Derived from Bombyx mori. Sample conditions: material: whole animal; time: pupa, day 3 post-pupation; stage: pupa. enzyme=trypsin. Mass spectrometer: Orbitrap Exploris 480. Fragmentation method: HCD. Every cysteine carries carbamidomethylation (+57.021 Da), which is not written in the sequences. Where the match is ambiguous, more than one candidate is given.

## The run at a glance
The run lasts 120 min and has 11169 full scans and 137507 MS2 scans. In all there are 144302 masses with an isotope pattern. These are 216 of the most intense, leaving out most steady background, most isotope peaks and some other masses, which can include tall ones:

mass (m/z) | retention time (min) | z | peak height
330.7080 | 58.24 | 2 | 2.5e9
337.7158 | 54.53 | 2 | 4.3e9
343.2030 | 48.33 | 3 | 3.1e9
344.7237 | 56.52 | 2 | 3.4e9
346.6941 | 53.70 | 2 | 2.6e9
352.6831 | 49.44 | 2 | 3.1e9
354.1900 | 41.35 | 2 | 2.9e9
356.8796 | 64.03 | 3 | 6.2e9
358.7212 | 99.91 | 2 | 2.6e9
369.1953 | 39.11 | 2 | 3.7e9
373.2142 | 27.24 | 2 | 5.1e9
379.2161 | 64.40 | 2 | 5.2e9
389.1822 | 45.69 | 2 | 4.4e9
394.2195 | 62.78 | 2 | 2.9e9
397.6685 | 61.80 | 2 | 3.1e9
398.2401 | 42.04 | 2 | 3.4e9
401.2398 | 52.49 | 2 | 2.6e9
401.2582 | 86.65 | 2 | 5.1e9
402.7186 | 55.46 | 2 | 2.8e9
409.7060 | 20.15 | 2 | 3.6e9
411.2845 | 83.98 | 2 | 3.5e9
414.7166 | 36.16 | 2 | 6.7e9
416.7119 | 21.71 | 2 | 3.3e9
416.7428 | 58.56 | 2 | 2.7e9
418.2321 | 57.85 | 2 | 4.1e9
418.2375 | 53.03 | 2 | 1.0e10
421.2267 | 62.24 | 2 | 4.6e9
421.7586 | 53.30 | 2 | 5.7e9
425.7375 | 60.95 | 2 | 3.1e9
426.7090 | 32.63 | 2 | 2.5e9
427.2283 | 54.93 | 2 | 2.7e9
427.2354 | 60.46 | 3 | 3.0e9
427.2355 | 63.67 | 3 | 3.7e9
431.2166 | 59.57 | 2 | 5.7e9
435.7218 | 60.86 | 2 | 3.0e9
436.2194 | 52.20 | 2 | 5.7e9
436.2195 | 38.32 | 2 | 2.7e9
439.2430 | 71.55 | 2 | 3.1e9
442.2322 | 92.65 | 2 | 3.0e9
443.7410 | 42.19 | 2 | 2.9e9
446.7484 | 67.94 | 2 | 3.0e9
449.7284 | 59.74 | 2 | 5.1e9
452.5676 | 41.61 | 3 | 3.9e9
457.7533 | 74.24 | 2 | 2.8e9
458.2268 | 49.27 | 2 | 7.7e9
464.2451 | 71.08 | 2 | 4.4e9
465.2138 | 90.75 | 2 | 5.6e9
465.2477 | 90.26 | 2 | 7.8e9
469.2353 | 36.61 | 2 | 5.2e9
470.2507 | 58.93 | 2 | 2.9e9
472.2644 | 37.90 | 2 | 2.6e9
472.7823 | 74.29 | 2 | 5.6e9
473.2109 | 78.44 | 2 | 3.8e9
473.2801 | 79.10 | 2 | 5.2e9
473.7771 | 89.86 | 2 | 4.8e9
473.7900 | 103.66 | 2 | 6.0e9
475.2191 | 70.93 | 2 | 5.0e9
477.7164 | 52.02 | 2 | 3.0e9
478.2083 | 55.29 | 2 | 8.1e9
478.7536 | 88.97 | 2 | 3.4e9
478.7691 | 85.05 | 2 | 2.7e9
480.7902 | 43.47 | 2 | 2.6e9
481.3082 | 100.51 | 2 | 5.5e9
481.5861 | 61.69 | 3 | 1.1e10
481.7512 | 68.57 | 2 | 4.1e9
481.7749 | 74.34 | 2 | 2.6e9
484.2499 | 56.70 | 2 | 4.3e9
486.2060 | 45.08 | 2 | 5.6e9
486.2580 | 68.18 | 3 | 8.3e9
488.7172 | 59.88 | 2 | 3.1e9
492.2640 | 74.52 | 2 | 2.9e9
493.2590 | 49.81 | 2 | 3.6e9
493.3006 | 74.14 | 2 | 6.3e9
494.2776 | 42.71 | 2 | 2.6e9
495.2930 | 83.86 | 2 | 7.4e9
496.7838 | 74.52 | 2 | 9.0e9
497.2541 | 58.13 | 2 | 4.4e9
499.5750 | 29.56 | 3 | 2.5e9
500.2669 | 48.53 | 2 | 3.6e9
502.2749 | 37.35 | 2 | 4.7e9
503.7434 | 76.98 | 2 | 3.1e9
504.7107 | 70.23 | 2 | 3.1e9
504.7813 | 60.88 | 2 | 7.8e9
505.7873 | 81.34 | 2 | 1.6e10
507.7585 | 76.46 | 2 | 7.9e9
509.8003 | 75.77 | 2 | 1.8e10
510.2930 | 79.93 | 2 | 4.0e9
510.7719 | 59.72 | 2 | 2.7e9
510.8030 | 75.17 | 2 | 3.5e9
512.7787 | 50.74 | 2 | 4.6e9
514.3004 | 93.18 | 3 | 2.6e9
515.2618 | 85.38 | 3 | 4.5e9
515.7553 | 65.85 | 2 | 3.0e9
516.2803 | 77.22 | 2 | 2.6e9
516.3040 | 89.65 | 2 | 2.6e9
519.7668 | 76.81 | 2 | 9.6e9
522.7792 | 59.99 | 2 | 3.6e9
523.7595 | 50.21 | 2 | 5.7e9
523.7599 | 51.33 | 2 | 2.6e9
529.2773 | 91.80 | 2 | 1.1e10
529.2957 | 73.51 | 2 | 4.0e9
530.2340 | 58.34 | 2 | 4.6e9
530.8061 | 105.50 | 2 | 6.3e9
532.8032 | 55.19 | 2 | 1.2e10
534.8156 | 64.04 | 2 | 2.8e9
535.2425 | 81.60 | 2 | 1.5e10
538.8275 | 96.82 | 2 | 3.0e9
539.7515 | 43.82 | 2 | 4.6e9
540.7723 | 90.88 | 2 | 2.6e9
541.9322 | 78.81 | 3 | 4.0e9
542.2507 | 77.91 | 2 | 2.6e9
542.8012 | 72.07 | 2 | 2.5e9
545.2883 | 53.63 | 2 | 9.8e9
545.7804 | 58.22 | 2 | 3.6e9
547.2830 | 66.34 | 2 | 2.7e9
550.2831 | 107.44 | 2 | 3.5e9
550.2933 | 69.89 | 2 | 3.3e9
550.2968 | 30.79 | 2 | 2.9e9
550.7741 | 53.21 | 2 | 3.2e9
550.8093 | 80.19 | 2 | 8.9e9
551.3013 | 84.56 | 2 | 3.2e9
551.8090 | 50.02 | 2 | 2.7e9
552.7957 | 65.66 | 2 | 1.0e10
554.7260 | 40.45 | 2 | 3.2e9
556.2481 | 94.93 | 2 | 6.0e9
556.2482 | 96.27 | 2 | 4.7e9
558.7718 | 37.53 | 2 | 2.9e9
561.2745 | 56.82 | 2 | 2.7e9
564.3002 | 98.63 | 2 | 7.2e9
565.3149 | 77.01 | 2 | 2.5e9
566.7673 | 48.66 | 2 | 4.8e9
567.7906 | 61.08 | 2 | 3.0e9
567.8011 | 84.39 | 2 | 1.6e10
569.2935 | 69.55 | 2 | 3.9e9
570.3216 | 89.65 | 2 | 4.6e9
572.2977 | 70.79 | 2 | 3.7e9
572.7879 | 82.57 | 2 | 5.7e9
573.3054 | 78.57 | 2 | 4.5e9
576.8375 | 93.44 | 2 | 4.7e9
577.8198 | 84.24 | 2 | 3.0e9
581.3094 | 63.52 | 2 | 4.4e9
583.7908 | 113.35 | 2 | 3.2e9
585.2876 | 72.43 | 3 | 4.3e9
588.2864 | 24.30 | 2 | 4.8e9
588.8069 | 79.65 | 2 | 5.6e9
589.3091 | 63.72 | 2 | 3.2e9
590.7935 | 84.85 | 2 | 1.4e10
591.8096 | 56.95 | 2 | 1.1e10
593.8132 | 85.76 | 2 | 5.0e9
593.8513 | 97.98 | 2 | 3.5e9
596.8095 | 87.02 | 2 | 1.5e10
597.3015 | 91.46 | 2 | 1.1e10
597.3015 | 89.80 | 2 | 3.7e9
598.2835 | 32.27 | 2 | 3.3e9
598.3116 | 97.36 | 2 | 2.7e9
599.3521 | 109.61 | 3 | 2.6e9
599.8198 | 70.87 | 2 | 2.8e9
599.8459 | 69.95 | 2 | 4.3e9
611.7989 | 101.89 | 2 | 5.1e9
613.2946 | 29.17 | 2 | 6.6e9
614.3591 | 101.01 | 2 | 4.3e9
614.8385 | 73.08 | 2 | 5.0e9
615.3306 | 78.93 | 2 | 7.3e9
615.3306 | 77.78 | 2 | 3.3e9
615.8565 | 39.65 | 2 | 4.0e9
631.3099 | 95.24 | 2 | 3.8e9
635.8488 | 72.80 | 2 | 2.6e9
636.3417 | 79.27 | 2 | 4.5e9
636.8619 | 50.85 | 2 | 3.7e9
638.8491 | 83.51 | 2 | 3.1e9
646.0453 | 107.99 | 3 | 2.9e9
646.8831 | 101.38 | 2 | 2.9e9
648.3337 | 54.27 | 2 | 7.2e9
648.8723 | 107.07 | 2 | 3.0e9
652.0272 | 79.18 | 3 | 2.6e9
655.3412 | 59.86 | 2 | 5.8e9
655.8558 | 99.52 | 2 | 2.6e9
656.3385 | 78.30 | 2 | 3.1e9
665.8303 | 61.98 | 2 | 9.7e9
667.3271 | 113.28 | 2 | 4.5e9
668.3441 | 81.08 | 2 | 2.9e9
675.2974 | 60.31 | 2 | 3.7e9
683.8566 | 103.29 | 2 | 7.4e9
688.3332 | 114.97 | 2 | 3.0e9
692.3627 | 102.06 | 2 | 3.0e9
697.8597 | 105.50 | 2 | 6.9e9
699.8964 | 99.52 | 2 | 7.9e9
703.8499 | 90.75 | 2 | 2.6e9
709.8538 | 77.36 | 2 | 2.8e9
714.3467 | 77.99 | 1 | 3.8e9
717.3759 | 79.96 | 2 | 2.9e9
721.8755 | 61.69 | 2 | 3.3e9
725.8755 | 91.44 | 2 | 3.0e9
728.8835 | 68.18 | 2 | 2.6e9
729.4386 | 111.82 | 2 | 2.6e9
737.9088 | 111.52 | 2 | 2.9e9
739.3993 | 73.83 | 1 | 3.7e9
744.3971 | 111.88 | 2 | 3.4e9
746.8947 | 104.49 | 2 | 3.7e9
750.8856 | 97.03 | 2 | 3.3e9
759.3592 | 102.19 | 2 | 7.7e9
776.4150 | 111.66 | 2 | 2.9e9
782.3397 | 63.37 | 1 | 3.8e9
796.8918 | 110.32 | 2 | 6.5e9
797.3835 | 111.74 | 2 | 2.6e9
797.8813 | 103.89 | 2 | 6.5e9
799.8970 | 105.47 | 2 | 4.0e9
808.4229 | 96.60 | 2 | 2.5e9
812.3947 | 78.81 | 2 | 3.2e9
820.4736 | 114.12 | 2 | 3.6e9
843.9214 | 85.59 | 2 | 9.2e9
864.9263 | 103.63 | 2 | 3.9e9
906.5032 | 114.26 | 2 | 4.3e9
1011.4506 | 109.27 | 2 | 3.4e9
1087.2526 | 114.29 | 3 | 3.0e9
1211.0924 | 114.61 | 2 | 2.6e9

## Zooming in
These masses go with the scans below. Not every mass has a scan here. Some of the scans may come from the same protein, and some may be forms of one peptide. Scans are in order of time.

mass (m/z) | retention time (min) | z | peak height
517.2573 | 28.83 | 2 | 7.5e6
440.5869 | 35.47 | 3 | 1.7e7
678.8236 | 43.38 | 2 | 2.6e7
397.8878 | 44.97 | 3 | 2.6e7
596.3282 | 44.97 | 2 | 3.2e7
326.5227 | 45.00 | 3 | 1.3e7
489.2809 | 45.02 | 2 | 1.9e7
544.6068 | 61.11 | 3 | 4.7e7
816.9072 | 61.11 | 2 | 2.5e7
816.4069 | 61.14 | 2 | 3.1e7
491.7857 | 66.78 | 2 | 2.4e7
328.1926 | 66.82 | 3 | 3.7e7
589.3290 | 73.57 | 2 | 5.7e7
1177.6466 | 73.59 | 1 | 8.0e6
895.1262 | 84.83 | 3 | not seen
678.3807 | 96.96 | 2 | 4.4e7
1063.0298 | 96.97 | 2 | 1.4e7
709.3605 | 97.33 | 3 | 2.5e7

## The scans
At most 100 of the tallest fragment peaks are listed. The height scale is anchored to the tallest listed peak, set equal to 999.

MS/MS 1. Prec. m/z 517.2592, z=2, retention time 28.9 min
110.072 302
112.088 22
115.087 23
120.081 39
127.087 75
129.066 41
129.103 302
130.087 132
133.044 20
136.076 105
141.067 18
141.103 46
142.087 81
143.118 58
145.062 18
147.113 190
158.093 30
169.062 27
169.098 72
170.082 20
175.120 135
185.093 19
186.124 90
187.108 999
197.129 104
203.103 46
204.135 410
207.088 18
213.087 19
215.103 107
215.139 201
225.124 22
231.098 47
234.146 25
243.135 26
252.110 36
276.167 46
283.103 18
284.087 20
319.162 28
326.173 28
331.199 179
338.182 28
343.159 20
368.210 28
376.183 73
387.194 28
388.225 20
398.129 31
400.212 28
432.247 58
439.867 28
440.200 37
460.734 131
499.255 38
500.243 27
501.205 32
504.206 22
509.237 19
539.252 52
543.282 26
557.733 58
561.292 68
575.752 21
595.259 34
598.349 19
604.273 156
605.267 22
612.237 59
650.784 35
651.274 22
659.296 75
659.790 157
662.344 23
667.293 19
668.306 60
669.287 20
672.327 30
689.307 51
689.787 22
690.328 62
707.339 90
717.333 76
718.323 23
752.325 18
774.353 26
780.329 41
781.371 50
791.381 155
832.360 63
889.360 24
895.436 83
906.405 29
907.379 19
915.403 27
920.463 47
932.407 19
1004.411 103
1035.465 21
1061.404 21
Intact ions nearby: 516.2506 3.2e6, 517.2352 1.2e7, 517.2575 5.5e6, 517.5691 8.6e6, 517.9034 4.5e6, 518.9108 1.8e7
Fragment matches:
147.113 y1 +K
234.146 y2 +S
331.199 y3 +P
432.247 y4 +T
561.292 y5 +E
690.328 y6 +E
791.381 y7 +T
243.135 b2 +EI
129.103 y1-H2O
130.087 y1-NH3
543.282 y5-H2O
672.327 y6-H2O
774.353 y7-NH3
225.124 b2-H2O
326.173 b3-H2O
215.139 a2
Peptide call: EITEETPSK
Chance of being right: 0.99
Lower-ranked matches: none close

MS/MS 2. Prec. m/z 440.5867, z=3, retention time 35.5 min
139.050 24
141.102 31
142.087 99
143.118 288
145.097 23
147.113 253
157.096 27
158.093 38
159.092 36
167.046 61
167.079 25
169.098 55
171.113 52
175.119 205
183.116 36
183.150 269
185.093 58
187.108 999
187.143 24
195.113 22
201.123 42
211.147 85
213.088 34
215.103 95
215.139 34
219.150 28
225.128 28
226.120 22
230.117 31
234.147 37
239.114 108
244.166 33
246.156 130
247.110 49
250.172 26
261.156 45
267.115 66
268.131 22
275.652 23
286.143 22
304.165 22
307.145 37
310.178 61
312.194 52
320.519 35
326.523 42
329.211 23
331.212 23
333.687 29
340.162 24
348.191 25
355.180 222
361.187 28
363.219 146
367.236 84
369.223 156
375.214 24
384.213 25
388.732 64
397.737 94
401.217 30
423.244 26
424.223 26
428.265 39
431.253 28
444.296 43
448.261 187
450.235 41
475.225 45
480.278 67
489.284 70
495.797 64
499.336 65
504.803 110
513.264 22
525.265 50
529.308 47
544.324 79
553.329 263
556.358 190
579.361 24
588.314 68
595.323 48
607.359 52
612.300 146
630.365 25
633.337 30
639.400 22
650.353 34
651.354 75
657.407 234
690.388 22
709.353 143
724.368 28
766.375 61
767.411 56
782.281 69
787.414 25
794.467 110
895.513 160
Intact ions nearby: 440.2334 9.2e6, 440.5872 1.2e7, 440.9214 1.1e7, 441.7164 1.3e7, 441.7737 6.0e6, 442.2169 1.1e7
Fragment matches:
147.113 y1 +K
499.336 y4 +PVR
250.172 y4^2+
556.358 y5 +G
657.407 y6 +T
329.211 y6^2+
794.467 y7 +H
397.737 y7^2+
895.513 y8 +T
448.261 y8^2+
504.803 y9^2+ +I
553.329 y10^2+ +P
369.223 y10^3+
215.103 b2 +DV
639.400 y6-H2O
388.732 y7-H2O^2+
495.797 y9-H2O^2+
544.324 y10-H2O^2+
187.108 a2
312.194 internal-PIT
340.162 internal-THT
Peptide call: DVPITHTGPVRK
Chance of being right: 0.99
Lower-ranked matches: none close

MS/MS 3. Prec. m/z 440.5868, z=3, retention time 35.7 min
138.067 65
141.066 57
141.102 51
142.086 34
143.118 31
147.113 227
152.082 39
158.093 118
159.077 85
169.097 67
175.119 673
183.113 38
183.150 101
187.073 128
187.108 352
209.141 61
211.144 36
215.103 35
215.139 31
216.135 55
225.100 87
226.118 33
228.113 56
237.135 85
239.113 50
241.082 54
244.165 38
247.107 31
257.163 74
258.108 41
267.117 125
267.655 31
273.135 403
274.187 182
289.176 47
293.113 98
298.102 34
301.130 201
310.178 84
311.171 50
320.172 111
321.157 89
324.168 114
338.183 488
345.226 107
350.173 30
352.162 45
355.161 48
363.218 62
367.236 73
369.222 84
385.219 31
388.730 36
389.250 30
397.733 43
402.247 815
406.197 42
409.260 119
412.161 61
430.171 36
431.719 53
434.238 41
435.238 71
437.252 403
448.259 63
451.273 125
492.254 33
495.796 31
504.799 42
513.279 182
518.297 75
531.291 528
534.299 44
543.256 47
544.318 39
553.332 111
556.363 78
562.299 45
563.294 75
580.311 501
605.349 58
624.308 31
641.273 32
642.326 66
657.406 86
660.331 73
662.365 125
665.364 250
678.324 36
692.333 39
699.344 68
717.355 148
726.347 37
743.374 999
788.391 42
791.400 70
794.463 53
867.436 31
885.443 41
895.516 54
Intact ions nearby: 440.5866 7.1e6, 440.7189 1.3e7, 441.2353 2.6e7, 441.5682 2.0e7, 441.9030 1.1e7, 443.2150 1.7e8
Same precursor as scan 2 and at about the same time. The peaks in common include that scan's y6, y7, y7^2+, y8, y8^2+, y9^2+, y10^2+ and y10^3+.
Fragment matches:
147.113 y1 +K
556.363 y5
657.406 y6 +T
794.463 y7 +H
397.733 y7^2+
895.516 y8 +T
448.259 y8^2+
504.799 y9^2+ +I
553.332 y10^2+ +P
369.222 y10^3+
215.103 b2 +DV
388.730 y7-H2O^2+
495.796 y9-H2O^2+
544.318 y10-H2O^2+
187.108 a2
Peptide call: DVPITHTGPVRK
Chance of being right: 0.90
Lower-ranked matches: none close
Further peaks fit a co-eluting peptide: LSHVPAGEEGAVR (3+), giving y1 175.119, y2 274.187, b3 338.183, y3 345.226, y4 402.247, b4 437.252, y5 531.291, y6 660.331, b7 662.365, y7 717.355, y8 788.391, y9 885.443

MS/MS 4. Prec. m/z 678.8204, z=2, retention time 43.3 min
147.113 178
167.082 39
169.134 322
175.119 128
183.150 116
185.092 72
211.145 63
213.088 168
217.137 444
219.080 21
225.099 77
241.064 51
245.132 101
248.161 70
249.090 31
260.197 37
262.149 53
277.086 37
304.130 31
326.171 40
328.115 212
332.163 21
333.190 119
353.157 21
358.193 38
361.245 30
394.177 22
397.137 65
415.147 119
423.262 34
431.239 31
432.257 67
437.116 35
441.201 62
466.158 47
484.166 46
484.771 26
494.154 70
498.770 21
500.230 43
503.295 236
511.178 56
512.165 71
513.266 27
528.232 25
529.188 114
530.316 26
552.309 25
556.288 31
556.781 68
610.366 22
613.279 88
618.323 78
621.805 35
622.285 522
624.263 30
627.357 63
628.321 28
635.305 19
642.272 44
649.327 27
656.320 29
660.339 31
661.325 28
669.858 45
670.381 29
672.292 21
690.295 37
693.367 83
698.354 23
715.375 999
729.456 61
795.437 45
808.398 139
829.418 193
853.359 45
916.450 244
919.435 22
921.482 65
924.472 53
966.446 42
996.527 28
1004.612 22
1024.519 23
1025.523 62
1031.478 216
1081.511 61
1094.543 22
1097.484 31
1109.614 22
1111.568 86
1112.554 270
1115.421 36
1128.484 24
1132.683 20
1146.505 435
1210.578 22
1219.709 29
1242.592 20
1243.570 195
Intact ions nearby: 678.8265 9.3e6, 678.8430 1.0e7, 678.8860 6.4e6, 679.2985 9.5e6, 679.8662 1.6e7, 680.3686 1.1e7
Fragment matches:
175.119 y1 +R
262.149 y2 +S
333.190 y3 +A
432.257 y4 +V
503.295 y5 +A
618.323 y6 +D
715.375 y7 +P
358.193 y7^2+
829.418 y8 +N
916.450 y9 +S
1031.478 y10 +D
1146.505 y11 +D
622.285 y12^2+ +P
211.145 b2 +LP
326.171 b3 +D
441.201 b4 +D
528.232 b5 +S
642.272 b6 +N
698.354 y7-NH3
613.279 y12-H2O^2+
624.263 b6-H2O
183.150 a2
185.092 internal-PD-CO
213.088 internal-PD
328.115 internal-PDD
415.147 internal-PDDS
529.188 internal-PDDSN
Peptide call: LPDDSNPDAVASR
Chance of being right: 0.90
Lower-ranked matches: none close
Further peaks fit a co-eluting peptide: HSQFKPTAVLTK (2+), giving y1 147.113, b2 225.099, y2 248.161, b3 353.157, y3 361.245, b4 500.230, b5 628.321, y7 729.456, b9 996.527, y9 1004.612, b10 1109.614, y10 1132.683, y11 1219.709

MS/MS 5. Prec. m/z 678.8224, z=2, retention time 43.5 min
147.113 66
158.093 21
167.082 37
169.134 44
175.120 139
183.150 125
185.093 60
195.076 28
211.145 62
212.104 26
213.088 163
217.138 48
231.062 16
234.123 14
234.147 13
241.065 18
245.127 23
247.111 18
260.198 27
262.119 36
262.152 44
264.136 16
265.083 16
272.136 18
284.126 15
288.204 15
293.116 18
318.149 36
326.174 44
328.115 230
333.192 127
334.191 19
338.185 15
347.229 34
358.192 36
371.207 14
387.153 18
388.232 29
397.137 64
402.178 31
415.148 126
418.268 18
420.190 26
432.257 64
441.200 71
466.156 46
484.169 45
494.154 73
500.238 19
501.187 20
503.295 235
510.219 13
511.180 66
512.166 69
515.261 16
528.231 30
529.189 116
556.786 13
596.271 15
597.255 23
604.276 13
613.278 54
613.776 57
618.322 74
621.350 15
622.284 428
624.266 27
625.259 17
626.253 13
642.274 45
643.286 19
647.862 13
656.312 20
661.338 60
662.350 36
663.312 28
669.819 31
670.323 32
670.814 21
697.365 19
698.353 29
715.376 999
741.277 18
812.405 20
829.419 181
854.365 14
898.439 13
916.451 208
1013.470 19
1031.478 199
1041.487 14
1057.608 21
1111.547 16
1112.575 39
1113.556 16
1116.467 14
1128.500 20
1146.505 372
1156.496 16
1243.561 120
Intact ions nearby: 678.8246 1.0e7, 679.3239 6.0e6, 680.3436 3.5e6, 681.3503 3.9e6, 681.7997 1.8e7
Same precursor as scan 4 and at about the same time. The peaks in common include scan 4's y6, y7, y7^2+, y8, y9, y10, y11 and y12^2+.
Fragment matches:
175.120 y1 +R
262.152 y2 +S
333.192 y3 +A
432.257 y4 +V
503.295 y5 +A
618.322 y6 +D
715.376 y7 +P
358.192 y7^2+
829.419 y8 +N
916.451 y9 +S
1031.478 y10 +D
1146.505 y11 +D
1243.561 y12 +P
622.284 y12^2+
211.145 b2 +LP
326.174 b3 +D
441.200 b4 +D
528.231 b5 +S
642.274 b6 +N
158.093 y1-NH3
245.127 y2-NH3
697.365 y7-H2O
698.353 y7-NH3
898.439 y9-H2O
1013.470 y10-H2O
1128.500 y11-H2O
613.278 y12-H2O^2+
613.776 y12-NH3^2+
510.219 b5-H2O
624.266 b6-H2O
183.150 a2
500.238 a5
669.819 p-H2O^2+
185.093 internal-PD-CO
212.104 internal-NP
213.088 internal-PD
231.062 internal-DD
284.126 internal-PDA
328.115 internal-PDD
415.148 internal-PDDS
529.189 internal-PDDSN
670.323 p-H2O^2+ isotope
Peptide call: LPDDSNPDAVASR
Chance of being right: 0.99
Lower-ranked matches: none close

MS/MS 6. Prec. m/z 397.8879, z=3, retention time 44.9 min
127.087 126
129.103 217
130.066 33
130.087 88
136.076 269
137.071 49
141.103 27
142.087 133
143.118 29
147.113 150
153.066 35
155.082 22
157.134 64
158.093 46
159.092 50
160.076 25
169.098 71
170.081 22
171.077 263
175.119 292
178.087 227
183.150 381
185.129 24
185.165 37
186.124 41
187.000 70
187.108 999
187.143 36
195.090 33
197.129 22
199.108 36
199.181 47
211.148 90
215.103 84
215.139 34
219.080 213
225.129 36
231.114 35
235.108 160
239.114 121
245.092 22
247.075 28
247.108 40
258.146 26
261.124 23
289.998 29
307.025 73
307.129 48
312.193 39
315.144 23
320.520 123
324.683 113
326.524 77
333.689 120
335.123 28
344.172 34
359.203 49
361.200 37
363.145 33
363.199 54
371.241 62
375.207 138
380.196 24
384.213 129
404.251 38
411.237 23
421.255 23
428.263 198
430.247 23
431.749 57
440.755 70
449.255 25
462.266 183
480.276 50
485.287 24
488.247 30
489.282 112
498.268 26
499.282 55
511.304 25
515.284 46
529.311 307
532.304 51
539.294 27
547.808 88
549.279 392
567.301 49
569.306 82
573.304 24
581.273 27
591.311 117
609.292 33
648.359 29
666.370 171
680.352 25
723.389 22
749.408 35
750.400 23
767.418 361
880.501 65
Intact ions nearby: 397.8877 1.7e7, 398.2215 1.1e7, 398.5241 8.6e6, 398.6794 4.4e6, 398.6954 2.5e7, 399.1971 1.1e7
Relative to scan 2, the neutral mass is about 128.10 Da lighter. Shared peaks include that scan's b2. Shifted by that mass, divided by the ion's charge: scan 2's y4 to 371.241 (y3 here), y4^2+ to 186.124 (y3^2+ here), y5 to 428.263 (y4 here), y6 to 529.311 (y5 here), y7 to 666.370 (y6 here).
Fragment matches:
175.119 y1 +R
371.241 y3 +PV
186.124 y3^2+
428.263 y4 +G
529.311 y5 +T
666.370 y6 +H
333.689 y6^2+
767.418 y7 +T
384.213 y7^2+
880.501 y8 +I
440.755 y8^2+
489.282 y9^2+ +P
326.524 y9^3+
215.103 b2 +DV
158.093 y1-NH3
411.237 y4-NH3
511.304 y5-H2O
648.359 y6-H2O
324.683 y6-H2O^2+
749.408 y7-H2O
375.207 y7-H2O^2+
431.749 y8-H2O^2+
480.276 y9-H2O^2+
187.108 a2
312.193 internal-PIT
449.255 internal-PITH
Peptide call: DVPITHTGPVR
Chance of being right: 0.99
Lower-ranked matches: none close

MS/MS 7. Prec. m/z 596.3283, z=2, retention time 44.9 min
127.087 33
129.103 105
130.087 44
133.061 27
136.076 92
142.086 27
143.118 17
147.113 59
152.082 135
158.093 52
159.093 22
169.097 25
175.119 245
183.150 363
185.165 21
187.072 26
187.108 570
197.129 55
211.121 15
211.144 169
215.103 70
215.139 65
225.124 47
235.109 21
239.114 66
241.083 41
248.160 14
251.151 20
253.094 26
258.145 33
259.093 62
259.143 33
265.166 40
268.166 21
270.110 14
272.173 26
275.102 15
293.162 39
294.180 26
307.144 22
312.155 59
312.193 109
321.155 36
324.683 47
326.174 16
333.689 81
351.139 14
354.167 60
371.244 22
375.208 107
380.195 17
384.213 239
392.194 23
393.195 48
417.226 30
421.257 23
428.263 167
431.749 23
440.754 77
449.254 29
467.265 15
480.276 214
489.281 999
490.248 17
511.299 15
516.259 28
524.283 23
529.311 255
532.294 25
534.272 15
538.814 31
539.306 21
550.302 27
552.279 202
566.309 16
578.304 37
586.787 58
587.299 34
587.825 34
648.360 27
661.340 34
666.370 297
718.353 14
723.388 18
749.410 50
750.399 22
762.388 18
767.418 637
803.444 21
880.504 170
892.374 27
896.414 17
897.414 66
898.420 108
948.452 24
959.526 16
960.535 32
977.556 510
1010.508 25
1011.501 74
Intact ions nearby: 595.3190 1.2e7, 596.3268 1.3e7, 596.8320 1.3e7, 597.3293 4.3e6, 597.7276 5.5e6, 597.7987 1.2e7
The same neutral mass as scan 6, at another charge and at about the same time. Shared peaks include scan 6's y5, y6, y6^2+, y7, y7^2+, y8, y8^2+ and y9^2+.
Fragment matches:
175.119 y1 +R
371.244 y3 +PV
428.263 y4 +G
529.311 y5 +T
666.370 y6 +H
333.689 y6^2+
767.418 y7 +T
384.213 y7^2+
880.504 y8 +I
440.754 y8^2+
977.556 y9 +P
489.281 y9^2+
538.814 y10^2+ +V
215.103 b2 +DV
312.155 b3 +P
158.093 y1-NH3
511.299 y5-H2O
648.360 y6-H2O
324.683 y6-H2O^2+
749.410 y7-H2O
375.208 y7-H2O^2+
431.749 y8-H2O^2+
960.535 y9-NH3
480.276 y9-H2O^2+
187.108 a2
183.150 internal-PI-CO
197.129 internal-VP
211.121 internal-TH-CO
211.144 internal-PI
215.139 internal-IT
239.114 internal-TH
294.180 internal-PIT-H2O
312.193 internal-PIT
449.254 internal-PITH
550.302 internal-PITHT
Peptide call: DVPITHTGPVR
Chance of being right: 0.99
Lower-ranked matches: none close

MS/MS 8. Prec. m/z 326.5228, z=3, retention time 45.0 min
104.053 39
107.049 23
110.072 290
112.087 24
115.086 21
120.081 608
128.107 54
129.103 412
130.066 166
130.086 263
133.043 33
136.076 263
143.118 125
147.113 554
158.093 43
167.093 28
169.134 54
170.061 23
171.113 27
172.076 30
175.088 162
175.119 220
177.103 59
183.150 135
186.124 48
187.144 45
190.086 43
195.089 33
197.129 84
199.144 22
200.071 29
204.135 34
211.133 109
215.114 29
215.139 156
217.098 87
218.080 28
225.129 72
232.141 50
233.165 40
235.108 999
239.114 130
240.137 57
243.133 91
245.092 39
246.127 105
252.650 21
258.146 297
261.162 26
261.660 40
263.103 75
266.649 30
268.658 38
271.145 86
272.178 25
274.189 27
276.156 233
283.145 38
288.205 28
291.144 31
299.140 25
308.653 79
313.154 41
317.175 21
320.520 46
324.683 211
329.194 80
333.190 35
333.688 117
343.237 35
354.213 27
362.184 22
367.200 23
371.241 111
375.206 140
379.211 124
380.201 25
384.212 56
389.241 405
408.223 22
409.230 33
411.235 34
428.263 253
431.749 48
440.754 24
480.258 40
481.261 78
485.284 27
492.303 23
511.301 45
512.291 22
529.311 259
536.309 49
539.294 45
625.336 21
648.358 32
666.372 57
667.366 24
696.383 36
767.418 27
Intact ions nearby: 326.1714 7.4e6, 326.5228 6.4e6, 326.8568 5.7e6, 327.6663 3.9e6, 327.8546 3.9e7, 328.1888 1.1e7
Compared with scan 6, the neutral mass is about 214.10 Da lighter. The two peak together, so the shorter may have broken off the longer in the ion source. The peaks in common include scan 6's y3^2+, y4, y5, y6, y6^2+, y7, y7^2+ and y8^2+.
Fragment matches:
175.119 y1 +R
274.189 y2 +V
371.241 y3 +P
186.124 y3^2+
428.263 y4 +G
529.311 y5 +T
666.372 y6 +H
333.688 y6^2+
767.418 y7 +T
384.212 y7^2+
440.754 y8^2+ +I
225.129 b4^2+
158.093 y1-NH3
354.213 y3-NH3
411.235 y4-NH3
511.301 y5-H2O
648.358 y6-H2O
324.683 y6-H2O^2+
375.206 y7-H2O^2+
431.749 y8-H2O^2+
266.649 b5-H2O^2+
183.150 a2
320.520 p-H2O^3+
110.072 imm(H)
112.087 imm(R-NH3)
Peptide call: PITHTGPVR
Chance of being right: 0.99
Lower-ranked matches: none close

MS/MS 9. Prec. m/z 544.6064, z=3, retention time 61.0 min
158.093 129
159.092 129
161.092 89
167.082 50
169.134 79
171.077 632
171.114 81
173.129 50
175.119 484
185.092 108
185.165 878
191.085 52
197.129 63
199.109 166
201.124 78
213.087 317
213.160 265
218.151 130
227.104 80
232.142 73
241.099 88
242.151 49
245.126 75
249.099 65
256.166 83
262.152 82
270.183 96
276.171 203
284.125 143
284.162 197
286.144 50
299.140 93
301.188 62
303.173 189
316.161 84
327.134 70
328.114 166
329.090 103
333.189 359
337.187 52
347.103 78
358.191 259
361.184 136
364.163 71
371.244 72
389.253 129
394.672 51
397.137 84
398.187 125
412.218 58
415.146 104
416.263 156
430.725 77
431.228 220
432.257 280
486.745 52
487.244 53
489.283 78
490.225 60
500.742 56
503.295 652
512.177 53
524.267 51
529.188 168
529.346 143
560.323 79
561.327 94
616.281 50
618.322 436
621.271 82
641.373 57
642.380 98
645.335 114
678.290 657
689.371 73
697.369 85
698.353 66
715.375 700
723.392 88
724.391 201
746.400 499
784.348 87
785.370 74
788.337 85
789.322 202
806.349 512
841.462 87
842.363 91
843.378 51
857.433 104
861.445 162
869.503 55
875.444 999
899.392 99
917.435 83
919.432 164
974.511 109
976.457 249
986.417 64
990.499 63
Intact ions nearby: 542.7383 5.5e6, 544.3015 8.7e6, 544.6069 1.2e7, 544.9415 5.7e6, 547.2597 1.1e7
Relative to scan 5, the neutral mass is about 275.17 Da heavier. Shared peaks include scan 5's y1, y2, y3, y4, y5, y6, y7 and y7^2+. Moved by the same mass: that scan's b6 to 917.435 (b8 here).
Fragment matches:
175.119 y1 +R
262.152 y2 +S
333.189 y3 +A
432.257 y4 +V
503.295 y5 +A
618.322 y6 +D
715.375 y7 +P
358.191 y7^2+
276.171 b2 +FK
389.253 b3 +L
917.435 b8
158.093 y1-NH3
245.126 y2-NH3
316.161 y3-NH3
697.369 y7-H2O
371.244 b3-H2O
698.353 b6-H2O
242.151 internal-AVA
284.125 internal-PDA
328.114 internal-PDD
415.146 internal-PDDS
529.188 internal-PDDSN
Peptide call: FKLPDDSNPDAVASR
Chance of being right: 0.99
Lower-ranked matches: none close
Further peaks fit a co-eluting peptide: LVEGCLIAGR (2+), giving b2 213.160, y2 232.142, y4 416.263, y5 529.346, y7 746.400, y8 875.444, y9 974.511

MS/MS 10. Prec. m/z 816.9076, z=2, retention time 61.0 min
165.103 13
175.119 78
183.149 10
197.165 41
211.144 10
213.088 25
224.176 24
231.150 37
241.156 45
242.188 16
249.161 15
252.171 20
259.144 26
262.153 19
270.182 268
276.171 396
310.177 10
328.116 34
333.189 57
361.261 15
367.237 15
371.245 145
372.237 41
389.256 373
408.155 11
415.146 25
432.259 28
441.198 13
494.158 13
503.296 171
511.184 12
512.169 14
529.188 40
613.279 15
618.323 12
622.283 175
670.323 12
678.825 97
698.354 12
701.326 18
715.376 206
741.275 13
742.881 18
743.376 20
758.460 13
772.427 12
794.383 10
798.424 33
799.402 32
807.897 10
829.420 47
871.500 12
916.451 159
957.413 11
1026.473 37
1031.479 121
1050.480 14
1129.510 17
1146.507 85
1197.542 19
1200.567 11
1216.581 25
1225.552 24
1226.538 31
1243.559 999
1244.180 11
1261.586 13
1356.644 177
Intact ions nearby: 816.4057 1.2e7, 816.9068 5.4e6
Fragment matches:
175.119 y1 +R
262.153 y2 +S
333.189 y3 +A
432.259 y4 +V
503.296 y5 +A
618.323 y6 +D
715.376 y7 +P
829.420 y8 +N
916.451 y9 +S
1031.479 y10 +D
1146.507 y11 +D
1243.559 y12 +P
622.283 y12^2+
1356.644 y13 +L
678.825 y13^2+
276.171 b2 +FK
389.256 b3 +L
1129.510 b10
1200.567 b11 +A
1225.552 y12-H2O
1226.538 y12-NH3
613.279 y12-H2O^2+
259.144 b2-NH3
371.245 b3-H2O
698.354 b6-H2O
361.261 a3
807.897 p-NH3^2+
183.149 internal-LP-CO
211.144 internal-LP
213.088 internal-PD
242.188 internal-KL
328.116 internal-PDD
415.146 internal-PDDS
441.198 internal-LPDD
529.188 internal-PDDSN
Peptide call: FKLPDDSNPDAVASR as its M+1 isotope
Chance of being right: 0.99
Lower-ranked matches: none close

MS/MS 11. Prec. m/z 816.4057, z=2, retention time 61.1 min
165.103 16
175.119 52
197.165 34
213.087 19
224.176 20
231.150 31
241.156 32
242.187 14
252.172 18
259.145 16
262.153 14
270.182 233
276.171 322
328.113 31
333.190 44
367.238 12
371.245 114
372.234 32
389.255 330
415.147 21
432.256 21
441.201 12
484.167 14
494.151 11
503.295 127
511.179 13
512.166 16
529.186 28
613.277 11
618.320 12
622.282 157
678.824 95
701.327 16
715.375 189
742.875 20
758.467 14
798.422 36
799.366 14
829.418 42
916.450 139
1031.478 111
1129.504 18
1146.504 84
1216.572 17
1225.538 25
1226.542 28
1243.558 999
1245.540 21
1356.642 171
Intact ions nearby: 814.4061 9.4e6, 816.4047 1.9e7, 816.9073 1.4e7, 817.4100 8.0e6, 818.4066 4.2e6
Same neutral mass as scan 9, in a different charge state and at about the same time. The peaks in common include scan 9's b3, y1, y2, y3, y4, y5, y6 and y7.
Fragment matches:
175.119 y1 +R
262.153 y2 +S
333.190 y3 +A
432.256 y4 +V
503.295 y5 +A
618.320 y6 +D
715.375 y7 +P
829.418 y8 +N
916.450 y9 +S
1031.478 y10 +D
1146.504 y11 +D
1243.558 y12 +P
622.282 y12^2+
1356.642 y13 +L
678.824 y13^2+
742.875 y14^2+ +K
276.171 b2 +FK
389.255 b3 +L
1225.538 y12-H2O
1226.542 y12-NH3
613.277 y12-H2O^2+
259.145 b2-NH3
371.245 b3-H2O
213.087 internal-PD
242.187 internal-KL
328.113 internal-PDD
415.147 internal-PDDS
441.201 internal-LPDD
529.186 internal-PDDSN
Peptide call: FKLPDDSNPDAVASR
Chance of being right: 0.99
Lower-ranked matches: none close

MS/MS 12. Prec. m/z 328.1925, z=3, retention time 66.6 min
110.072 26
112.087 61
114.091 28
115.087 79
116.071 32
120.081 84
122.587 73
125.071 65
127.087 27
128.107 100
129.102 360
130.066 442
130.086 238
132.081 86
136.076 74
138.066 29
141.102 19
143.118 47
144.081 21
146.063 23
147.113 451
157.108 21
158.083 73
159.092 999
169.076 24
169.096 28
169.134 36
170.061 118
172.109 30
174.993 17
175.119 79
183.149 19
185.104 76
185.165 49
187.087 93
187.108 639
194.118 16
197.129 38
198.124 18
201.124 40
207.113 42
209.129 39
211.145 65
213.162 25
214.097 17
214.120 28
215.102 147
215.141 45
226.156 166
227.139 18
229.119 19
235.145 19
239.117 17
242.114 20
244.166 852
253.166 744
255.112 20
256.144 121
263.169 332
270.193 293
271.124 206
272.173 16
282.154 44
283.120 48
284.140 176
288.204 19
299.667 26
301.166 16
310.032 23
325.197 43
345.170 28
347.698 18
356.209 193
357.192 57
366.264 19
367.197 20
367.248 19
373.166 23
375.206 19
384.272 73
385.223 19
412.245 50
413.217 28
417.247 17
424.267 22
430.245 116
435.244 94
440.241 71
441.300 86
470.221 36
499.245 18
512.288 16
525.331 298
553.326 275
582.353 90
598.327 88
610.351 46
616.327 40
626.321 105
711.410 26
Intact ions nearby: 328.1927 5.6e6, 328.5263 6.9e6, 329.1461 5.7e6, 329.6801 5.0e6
Fragment matches:
147.113 y1 +K
244.166 y2 +P
122.587 y2^2+
430.245 y3 +W
616.327 y4 +W
357.192 y5^2+ +P
435.244 y6^2+ +R
270.193 b2 +LR
367.248 b3 +P
553.326 b4 +W
129.102 y1-H2O
130.086 y1-NH3
226.156 y2-H2O
227.139 y2-NH3
413.217 y3-NH3
207.113 y3-NH3^2+
253.166 b2-NH3
127.087 b2-NH3^2+
175.119 b3-H2O^2+
525.331 a4
256.144 internal-PW-CO
284.140 internal-PW
345.170 internal-WW-CO
373.166 internal-WW
440.241 internal-RPW
470.221 internal-PWW
626.321 internal-RPWW
112.087 imm(R-NH3)
159.092 imm(W)
Peptide call: LRPWWPK
Chance of being right: 0.99
Lower-ranked matches: none close

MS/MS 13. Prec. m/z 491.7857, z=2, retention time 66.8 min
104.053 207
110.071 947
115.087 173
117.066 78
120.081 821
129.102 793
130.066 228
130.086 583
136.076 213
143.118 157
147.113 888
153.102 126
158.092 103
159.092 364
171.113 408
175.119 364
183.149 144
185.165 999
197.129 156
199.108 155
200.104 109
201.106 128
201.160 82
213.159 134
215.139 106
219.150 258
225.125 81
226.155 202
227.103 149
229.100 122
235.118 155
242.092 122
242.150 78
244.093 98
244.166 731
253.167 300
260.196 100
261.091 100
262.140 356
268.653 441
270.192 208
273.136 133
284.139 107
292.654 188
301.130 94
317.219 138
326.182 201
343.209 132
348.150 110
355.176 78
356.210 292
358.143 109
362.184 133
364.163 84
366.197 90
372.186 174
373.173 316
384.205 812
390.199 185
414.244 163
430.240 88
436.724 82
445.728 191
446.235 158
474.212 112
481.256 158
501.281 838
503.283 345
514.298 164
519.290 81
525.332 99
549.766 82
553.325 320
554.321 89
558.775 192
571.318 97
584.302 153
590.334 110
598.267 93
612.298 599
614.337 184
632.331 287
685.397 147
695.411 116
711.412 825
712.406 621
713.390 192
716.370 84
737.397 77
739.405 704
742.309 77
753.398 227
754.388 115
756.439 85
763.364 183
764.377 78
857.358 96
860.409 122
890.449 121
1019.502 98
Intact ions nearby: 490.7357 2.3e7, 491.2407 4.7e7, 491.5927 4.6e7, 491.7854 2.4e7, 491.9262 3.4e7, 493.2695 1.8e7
Same neutral mass as scan 12, at another charge and at about the same time. The peaks in common include that scan's b2, b4, y1 and y2.
Fragment matches:
147.113 y1 +K
244.166 y2 +P
270.192 b2 +LR
553.325 b4 +PW
739.405 b5 +W
129.102 y1-H2O
130.086 y1-NH3
226.155 y2-H2O
253.167 b2-NH3
268.653 b4-NH3^2+
525.332 a4
711.412 a5
159.092 imm(W)
Peptide call: LRPWWPK
Chance of being right: 0.90
Lower-ranked matches: none close
Further peaks fit a co-eluting peptide: FVHPMPMELQDK (3+), giving y2 262.140, b3 384.205, y3 390.199, b4 481.256, y4 503.283, b5 612.298, y6 763.364

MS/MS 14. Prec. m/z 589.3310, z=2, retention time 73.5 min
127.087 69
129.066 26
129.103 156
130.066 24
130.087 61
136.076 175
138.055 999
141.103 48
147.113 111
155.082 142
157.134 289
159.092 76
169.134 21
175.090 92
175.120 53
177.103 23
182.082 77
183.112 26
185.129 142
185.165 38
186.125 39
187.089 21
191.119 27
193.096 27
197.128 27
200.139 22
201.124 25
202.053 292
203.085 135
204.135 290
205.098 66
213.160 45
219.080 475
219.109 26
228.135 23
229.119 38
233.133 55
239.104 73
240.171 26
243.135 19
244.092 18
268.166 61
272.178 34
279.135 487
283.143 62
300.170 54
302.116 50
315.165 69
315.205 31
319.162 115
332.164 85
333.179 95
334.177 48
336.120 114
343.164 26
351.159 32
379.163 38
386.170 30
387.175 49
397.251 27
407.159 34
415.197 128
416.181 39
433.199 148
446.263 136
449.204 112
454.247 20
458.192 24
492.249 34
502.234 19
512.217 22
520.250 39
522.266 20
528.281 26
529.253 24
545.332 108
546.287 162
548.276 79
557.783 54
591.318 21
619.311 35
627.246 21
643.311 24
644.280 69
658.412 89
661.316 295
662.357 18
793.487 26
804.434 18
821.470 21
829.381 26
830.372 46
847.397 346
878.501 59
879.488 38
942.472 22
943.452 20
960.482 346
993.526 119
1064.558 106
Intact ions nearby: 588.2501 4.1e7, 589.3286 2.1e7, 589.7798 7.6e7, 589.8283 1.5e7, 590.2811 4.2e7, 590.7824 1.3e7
Fragment matches:
147.113 y1 +K
204.135 y2 +G
333.179 y3 +E
446.263 y4 +I
545.332 y5 +V
658.412 y6 +I
821.470 y7 +Y
878.501 y8 +G
993.526 y9 +D
1064.558 y10 +A
185.129 b2 +IA
129.103 y1-H2O
130.087 y1-NH3
186.125 y2-H2O
315.165 y3-H2O
502.234 b5-H2O
157.134 a2
244.092 internal-ADG
334.177 internal-GYI
336.120 internal-DGY
407.159 internal-ADGY
449.204 internal-DGYI
136.076 imm(Y)
Peptide call: IADGYIVIEGK
Chance of being right: 0.90
Lower-ranked matches: none close
Further peaks fit a co-eluting peptide: AM(+15.99)LWDLNDGK (2+), giving b2 219.080, y3 319.162, b3 332.164, y5 546.287, y6 661.316, y7 847.397, y8 960.482

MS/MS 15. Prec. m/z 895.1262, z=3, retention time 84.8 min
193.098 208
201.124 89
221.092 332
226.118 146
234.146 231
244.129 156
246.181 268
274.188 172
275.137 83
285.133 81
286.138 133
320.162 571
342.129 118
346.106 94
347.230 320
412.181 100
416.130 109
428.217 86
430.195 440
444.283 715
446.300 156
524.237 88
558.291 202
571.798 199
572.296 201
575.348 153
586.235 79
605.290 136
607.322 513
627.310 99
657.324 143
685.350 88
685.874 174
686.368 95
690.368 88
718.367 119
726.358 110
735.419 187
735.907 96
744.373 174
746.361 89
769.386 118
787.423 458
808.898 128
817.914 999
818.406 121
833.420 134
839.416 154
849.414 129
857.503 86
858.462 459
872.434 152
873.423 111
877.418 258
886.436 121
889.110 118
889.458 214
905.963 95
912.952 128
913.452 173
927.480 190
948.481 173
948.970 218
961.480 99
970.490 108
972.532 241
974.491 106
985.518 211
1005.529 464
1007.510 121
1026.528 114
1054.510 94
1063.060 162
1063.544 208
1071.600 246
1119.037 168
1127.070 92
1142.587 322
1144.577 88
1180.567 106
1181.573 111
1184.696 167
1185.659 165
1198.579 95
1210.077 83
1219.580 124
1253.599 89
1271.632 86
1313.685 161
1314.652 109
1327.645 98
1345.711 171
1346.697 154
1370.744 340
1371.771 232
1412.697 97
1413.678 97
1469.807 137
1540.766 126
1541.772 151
Fragment matches:
246.181 y2 +VK
347.230 y3 +T
446.300 y4 +V
575.348 y5 +E
690.368 y6 +D
787.423 y7 +P
858.462 y8 +A
1005.529 y9 +F
1142.587 y10 +H
571.798 y10^2+
685.350 y12^2+ +VQ
849.414 y15^2+ +NVD
905.963 y16^2+ +I
1063.060 y18^2+ +WQ
1127.070 y19^2+ +K
430.195 b4
558.291 b5 +K
744.373 b6 +W
872.434 b7 +Q
985.518 b8 +I
657.324 b11^2+ +NVD
1412.697 b12 +V
1540.766 b13 +Q
839.416 b14^2+ +H
912.952 b15^2+ +F
948.481 b16^2+ +A
1054.510 b18^2+ +PD
1119.037 b19^2+ +E
1253.599 y11-NH3
627.310 y11-NH3^2+
961.480 y17-NH3^2+
412.181 b4-H2O
726.358 b6-H2O
1181.573 b10-NH3
1210.077 b21-H2O^2+
889.110 p-NH3^3+
342.129 internal-PDE
428.217 internal-NVDV
572.296 y10^2+ isotope
913.452 b15^2+ isotope
1541.772 b13 isotope
Peptide call: ADKDKWQINVDVQHFAPDEVTVK as its M+1 isotope
Chance of being right: 0.99
Lower-ranked matches: none close

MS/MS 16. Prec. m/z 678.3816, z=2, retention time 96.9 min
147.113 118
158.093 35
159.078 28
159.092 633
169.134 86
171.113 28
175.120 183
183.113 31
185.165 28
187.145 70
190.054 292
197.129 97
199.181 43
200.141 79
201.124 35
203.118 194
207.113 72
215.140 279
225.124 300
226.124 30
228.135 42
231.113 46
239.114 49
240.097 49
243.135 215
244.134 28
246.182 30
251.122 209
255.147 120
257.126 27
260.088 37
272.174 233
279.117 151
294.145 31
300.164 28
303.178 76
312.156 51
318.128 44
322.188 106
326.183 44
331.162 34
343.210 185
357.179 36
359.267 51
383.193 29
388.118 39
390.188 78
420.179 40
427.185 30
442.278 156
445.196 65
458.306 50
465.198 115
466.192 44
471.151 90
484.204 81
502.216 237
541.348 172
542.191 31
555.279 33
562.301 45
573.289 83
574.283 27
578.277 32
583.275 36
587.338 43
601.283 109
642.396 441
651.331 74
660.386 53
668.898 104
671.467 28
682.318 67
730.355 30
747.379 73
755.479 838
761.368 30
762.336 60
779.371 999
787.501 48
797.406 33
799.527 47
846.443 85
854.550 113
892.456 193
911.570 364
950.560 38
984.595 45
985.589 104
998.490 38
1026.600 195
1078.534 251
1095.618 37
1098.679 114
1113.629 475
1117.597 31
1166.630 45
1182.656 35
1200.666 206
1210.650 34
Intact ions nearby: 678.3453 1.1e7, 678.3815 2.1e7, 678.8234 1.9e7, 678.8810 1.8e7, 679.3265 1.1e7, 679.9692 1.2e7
Fragment matches:
175.120 y1 +R
272.174 y2 +P
343.210 y3 +A
442.278 y4 +V
541.348 y5 +V
642.396 y6 +T
755.479 y7 +L
854.550 y8 +V
911.570 y9 +G
1026.600 y10 +D
1113.629 y11 +S
1200.666 y12 +S
243.135 b2 +(+42.01)-LS
445.196 b4 +SD
502.216 b5 +G
601.283 b6 +V
158.093 y1-NH3
255.147 y2-NH3
326.183 y3-NH3
1095.618 y11-H2O
1182.656 y12-H2O
225.124 b2-H2O
312.156 b3-H2O
427.185 b4-H2O
484.204 b5-H2O
583.275 b6-H2O
797.406 b8-H2O
215.140 a2
573.289 a6
171.113 internal-VA
183.113 internal-TV-H2O
201.124 internal-TV
260.088 internal-SDG
Peptide call: (+42.01)-LSSDGVLTVVAPR
Chance of being right: 0.75
Lower-ranked matches: none close

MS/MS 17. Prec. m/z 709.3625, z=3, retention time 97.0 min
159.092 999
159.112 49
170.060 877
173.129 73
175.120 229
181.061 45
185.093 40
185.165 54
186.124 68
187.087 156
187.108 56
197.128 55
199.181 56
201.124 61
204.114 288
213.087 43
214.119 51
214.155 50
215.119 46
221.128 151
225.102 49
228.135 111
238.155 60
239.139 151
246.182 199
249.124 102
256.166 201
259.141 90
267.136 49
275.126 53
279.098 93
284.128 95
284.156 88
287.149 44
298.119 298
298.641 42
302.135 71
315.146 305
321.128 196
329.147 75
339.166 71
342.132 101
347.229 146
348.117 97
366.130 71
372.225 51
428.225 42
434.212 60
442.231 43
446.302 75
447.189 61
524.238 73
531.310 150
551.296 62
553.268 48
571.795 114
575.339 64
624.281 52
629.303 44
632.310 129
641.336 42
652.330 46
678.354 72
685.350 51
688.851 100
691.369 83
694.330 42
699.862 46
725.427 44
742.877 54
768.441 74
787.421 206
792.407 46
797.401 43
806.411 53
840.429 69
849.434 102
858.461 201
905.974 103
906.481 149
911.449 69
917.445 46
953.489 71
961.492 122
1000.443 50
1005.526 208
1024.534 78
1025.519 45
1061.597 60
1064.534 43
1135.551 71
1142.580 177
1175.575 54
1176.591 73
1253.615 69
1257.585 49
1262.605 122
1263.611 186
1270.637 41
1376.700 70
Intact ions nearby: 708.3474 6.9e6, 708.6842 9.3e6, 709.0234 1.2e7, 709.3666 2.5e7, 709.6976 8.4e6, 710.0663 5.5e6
Fragment matches:
246.182 y2 +VK
347.229 y3 +T
446.302 y4 +V
575.339 y5 +E
787.421 y7 +PD
858.461 y8 +A
1005.526 y9 +F
1142.580 y10 +H
571.795 y10^2+
1270.637 y11 +Q
685.350 y12^2+ +V
742.877 y13^2+ +D
792.407 y14^2+ +V
849.434 y15^2+ +N
905.974 y16^2+ +I
315.146 b2 +WQ
428.225 b3 +I
641.336 b5 +NV
1253.615 y11-NH3
840.429 y15-H2O^2+
961.492 y17-NH3^2+
298.119 b2-NH3
287.149 a2
329.147 internal-NVD
342.132 internal-PDE
442.231 internal-INVD
159.092 imm(W)
906.481 y16^2+ isotope
Peptide call: WQINVDVQHFAPDEVTVK as its M+1 isotope
Chance of being right: 0.99
Lower-ranked matches: none close

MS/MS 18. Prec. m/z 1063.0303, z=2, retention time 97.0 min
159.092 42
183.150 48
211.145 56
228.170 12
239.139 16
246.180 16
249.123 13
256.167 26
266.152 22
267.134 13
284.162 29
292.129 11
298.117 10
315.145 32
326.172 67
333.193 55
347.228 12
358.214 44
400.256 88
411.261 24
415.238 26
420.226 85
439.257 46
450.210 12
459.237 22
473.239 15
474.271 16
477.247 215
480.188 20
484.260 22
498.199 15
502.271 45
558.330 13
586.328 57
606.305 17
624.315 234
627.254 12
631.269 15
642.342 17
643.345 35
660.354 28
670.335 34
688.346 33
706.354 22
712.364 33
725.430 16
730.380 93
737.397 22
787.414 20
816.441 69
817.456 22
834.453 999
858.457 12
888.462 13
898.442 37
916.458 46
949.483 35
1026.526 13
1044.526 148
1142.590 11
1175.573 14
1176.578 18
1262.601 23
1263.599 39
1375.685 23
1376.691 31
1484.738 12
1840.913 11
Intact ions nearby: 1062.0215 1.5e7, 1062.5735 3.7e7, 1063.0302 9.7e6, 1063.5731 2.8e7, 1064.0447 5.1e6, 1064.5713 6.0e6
Fragment matches:
246.180 y2 +VK
347.228 y3 +T
787.414 y7
858.457 y8 +A
1142.590 y10 +HF
1484.738 y13 +DVQ
315.145 b2 +WQ
228.170 y2-H2O
298.117 b2-NH3
624.315 b5-NH3
159.092 imm(W)
Peptide call: WQINVDVQHFAPDEVTVK
Chance of being right: 0.80
Lower-ranked matches: none close

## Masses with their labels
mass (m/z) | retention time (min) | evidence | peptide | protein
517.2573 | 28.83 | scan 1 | EITEETPSK | SHSP domain-containing protein (A0A8R2ARJ1)
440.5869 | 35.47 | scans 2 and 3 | DVPITHTGPVRK | SHSP domain-containing protein (A0A8R2ARJ1)
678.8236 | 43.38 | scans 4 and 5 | LPDDSNPDAVASR | SHSP domain-containing protein (A0A8R2ARJ1)
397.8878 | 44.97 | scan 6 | DVPITHTGPVR | SHSP domain-containing protein (A0A8R2ARJ1)
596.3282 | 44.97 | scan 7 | DVPITHTGPVR | SHSP domain-containing protein (A0A8R2ARJ1)
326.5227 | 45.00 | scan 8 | PITHTGPVR | SHSP domain-containing protein (A0A8R2ARJ1)
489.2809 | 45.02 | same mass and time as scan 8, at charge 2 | PITHTGPVR | SHSP domain-containing protein (A0A8R2ARJ1)
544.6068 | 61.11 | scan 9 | FKLPDDSNPDAVASR | SHSP domain-containing protein (A0A8R2ARJ1)
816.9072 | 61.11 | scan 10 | FKLPDDSNPDAVASR as its M+1 isotope | SHSP domain-containing protein (A0A8R2ARJ1)
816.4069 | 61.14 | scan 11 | FKLPDDSNPDAVASR | SHSP domain-containing protein (A0A8R2ARJ1)
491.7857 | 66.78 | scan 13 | LRPWWPK | SHSP domain-containing protein (A0A8R2ARJ1)
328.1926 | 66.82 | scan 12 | LRPWWPK | SHSP domain-containing protein (A0A8R2ARJ1)
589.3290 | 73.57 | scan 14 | IADGYIVIEGK | SHSP domain-containing protein (A0A8R2ARJ1)
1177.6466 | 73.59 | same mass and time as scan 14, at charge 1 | IADGYIVIEGK | SHSP domain-containing protein (A0A8R2ARJ1)
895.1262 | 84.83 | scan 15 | ADKDKWQINVDVQHFAPDEVTVK as its M+1 isotope | SHSP domain-containing protein (A0A8R2ARJ1)
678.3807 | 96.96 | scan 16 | (+42.01)-LSSDGVLTVVAPR (uncertain) | SHSP domain-containing protein (A0A8R2ARJ1), if the peptide is right
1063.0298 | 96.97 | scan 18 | WQINVDVQHFAPDEVTVK (uncertain) | SHSP domain-containing protein (A0A8R2ARJ1), if the peptide is right
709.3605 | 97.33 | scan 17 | WQINVDVQHFAPDEVTVK as its M+1 isotope | SHSP domain-containing protein (A0A8R2ARJ1)

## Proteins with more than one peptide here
- Scans 1, 2, 3, 4, 5, 6, 7, 8, 9, 10, 11, 12, 13, 14, 15 and 17: 10 peptides of SHSP domain-containing protein (101745277, A0A8R2ARJ1). These scans cover residues 45-51, 59-92, 111-125 and 148-168 of its 168 residues. Scans 16 and 18 may belong here too.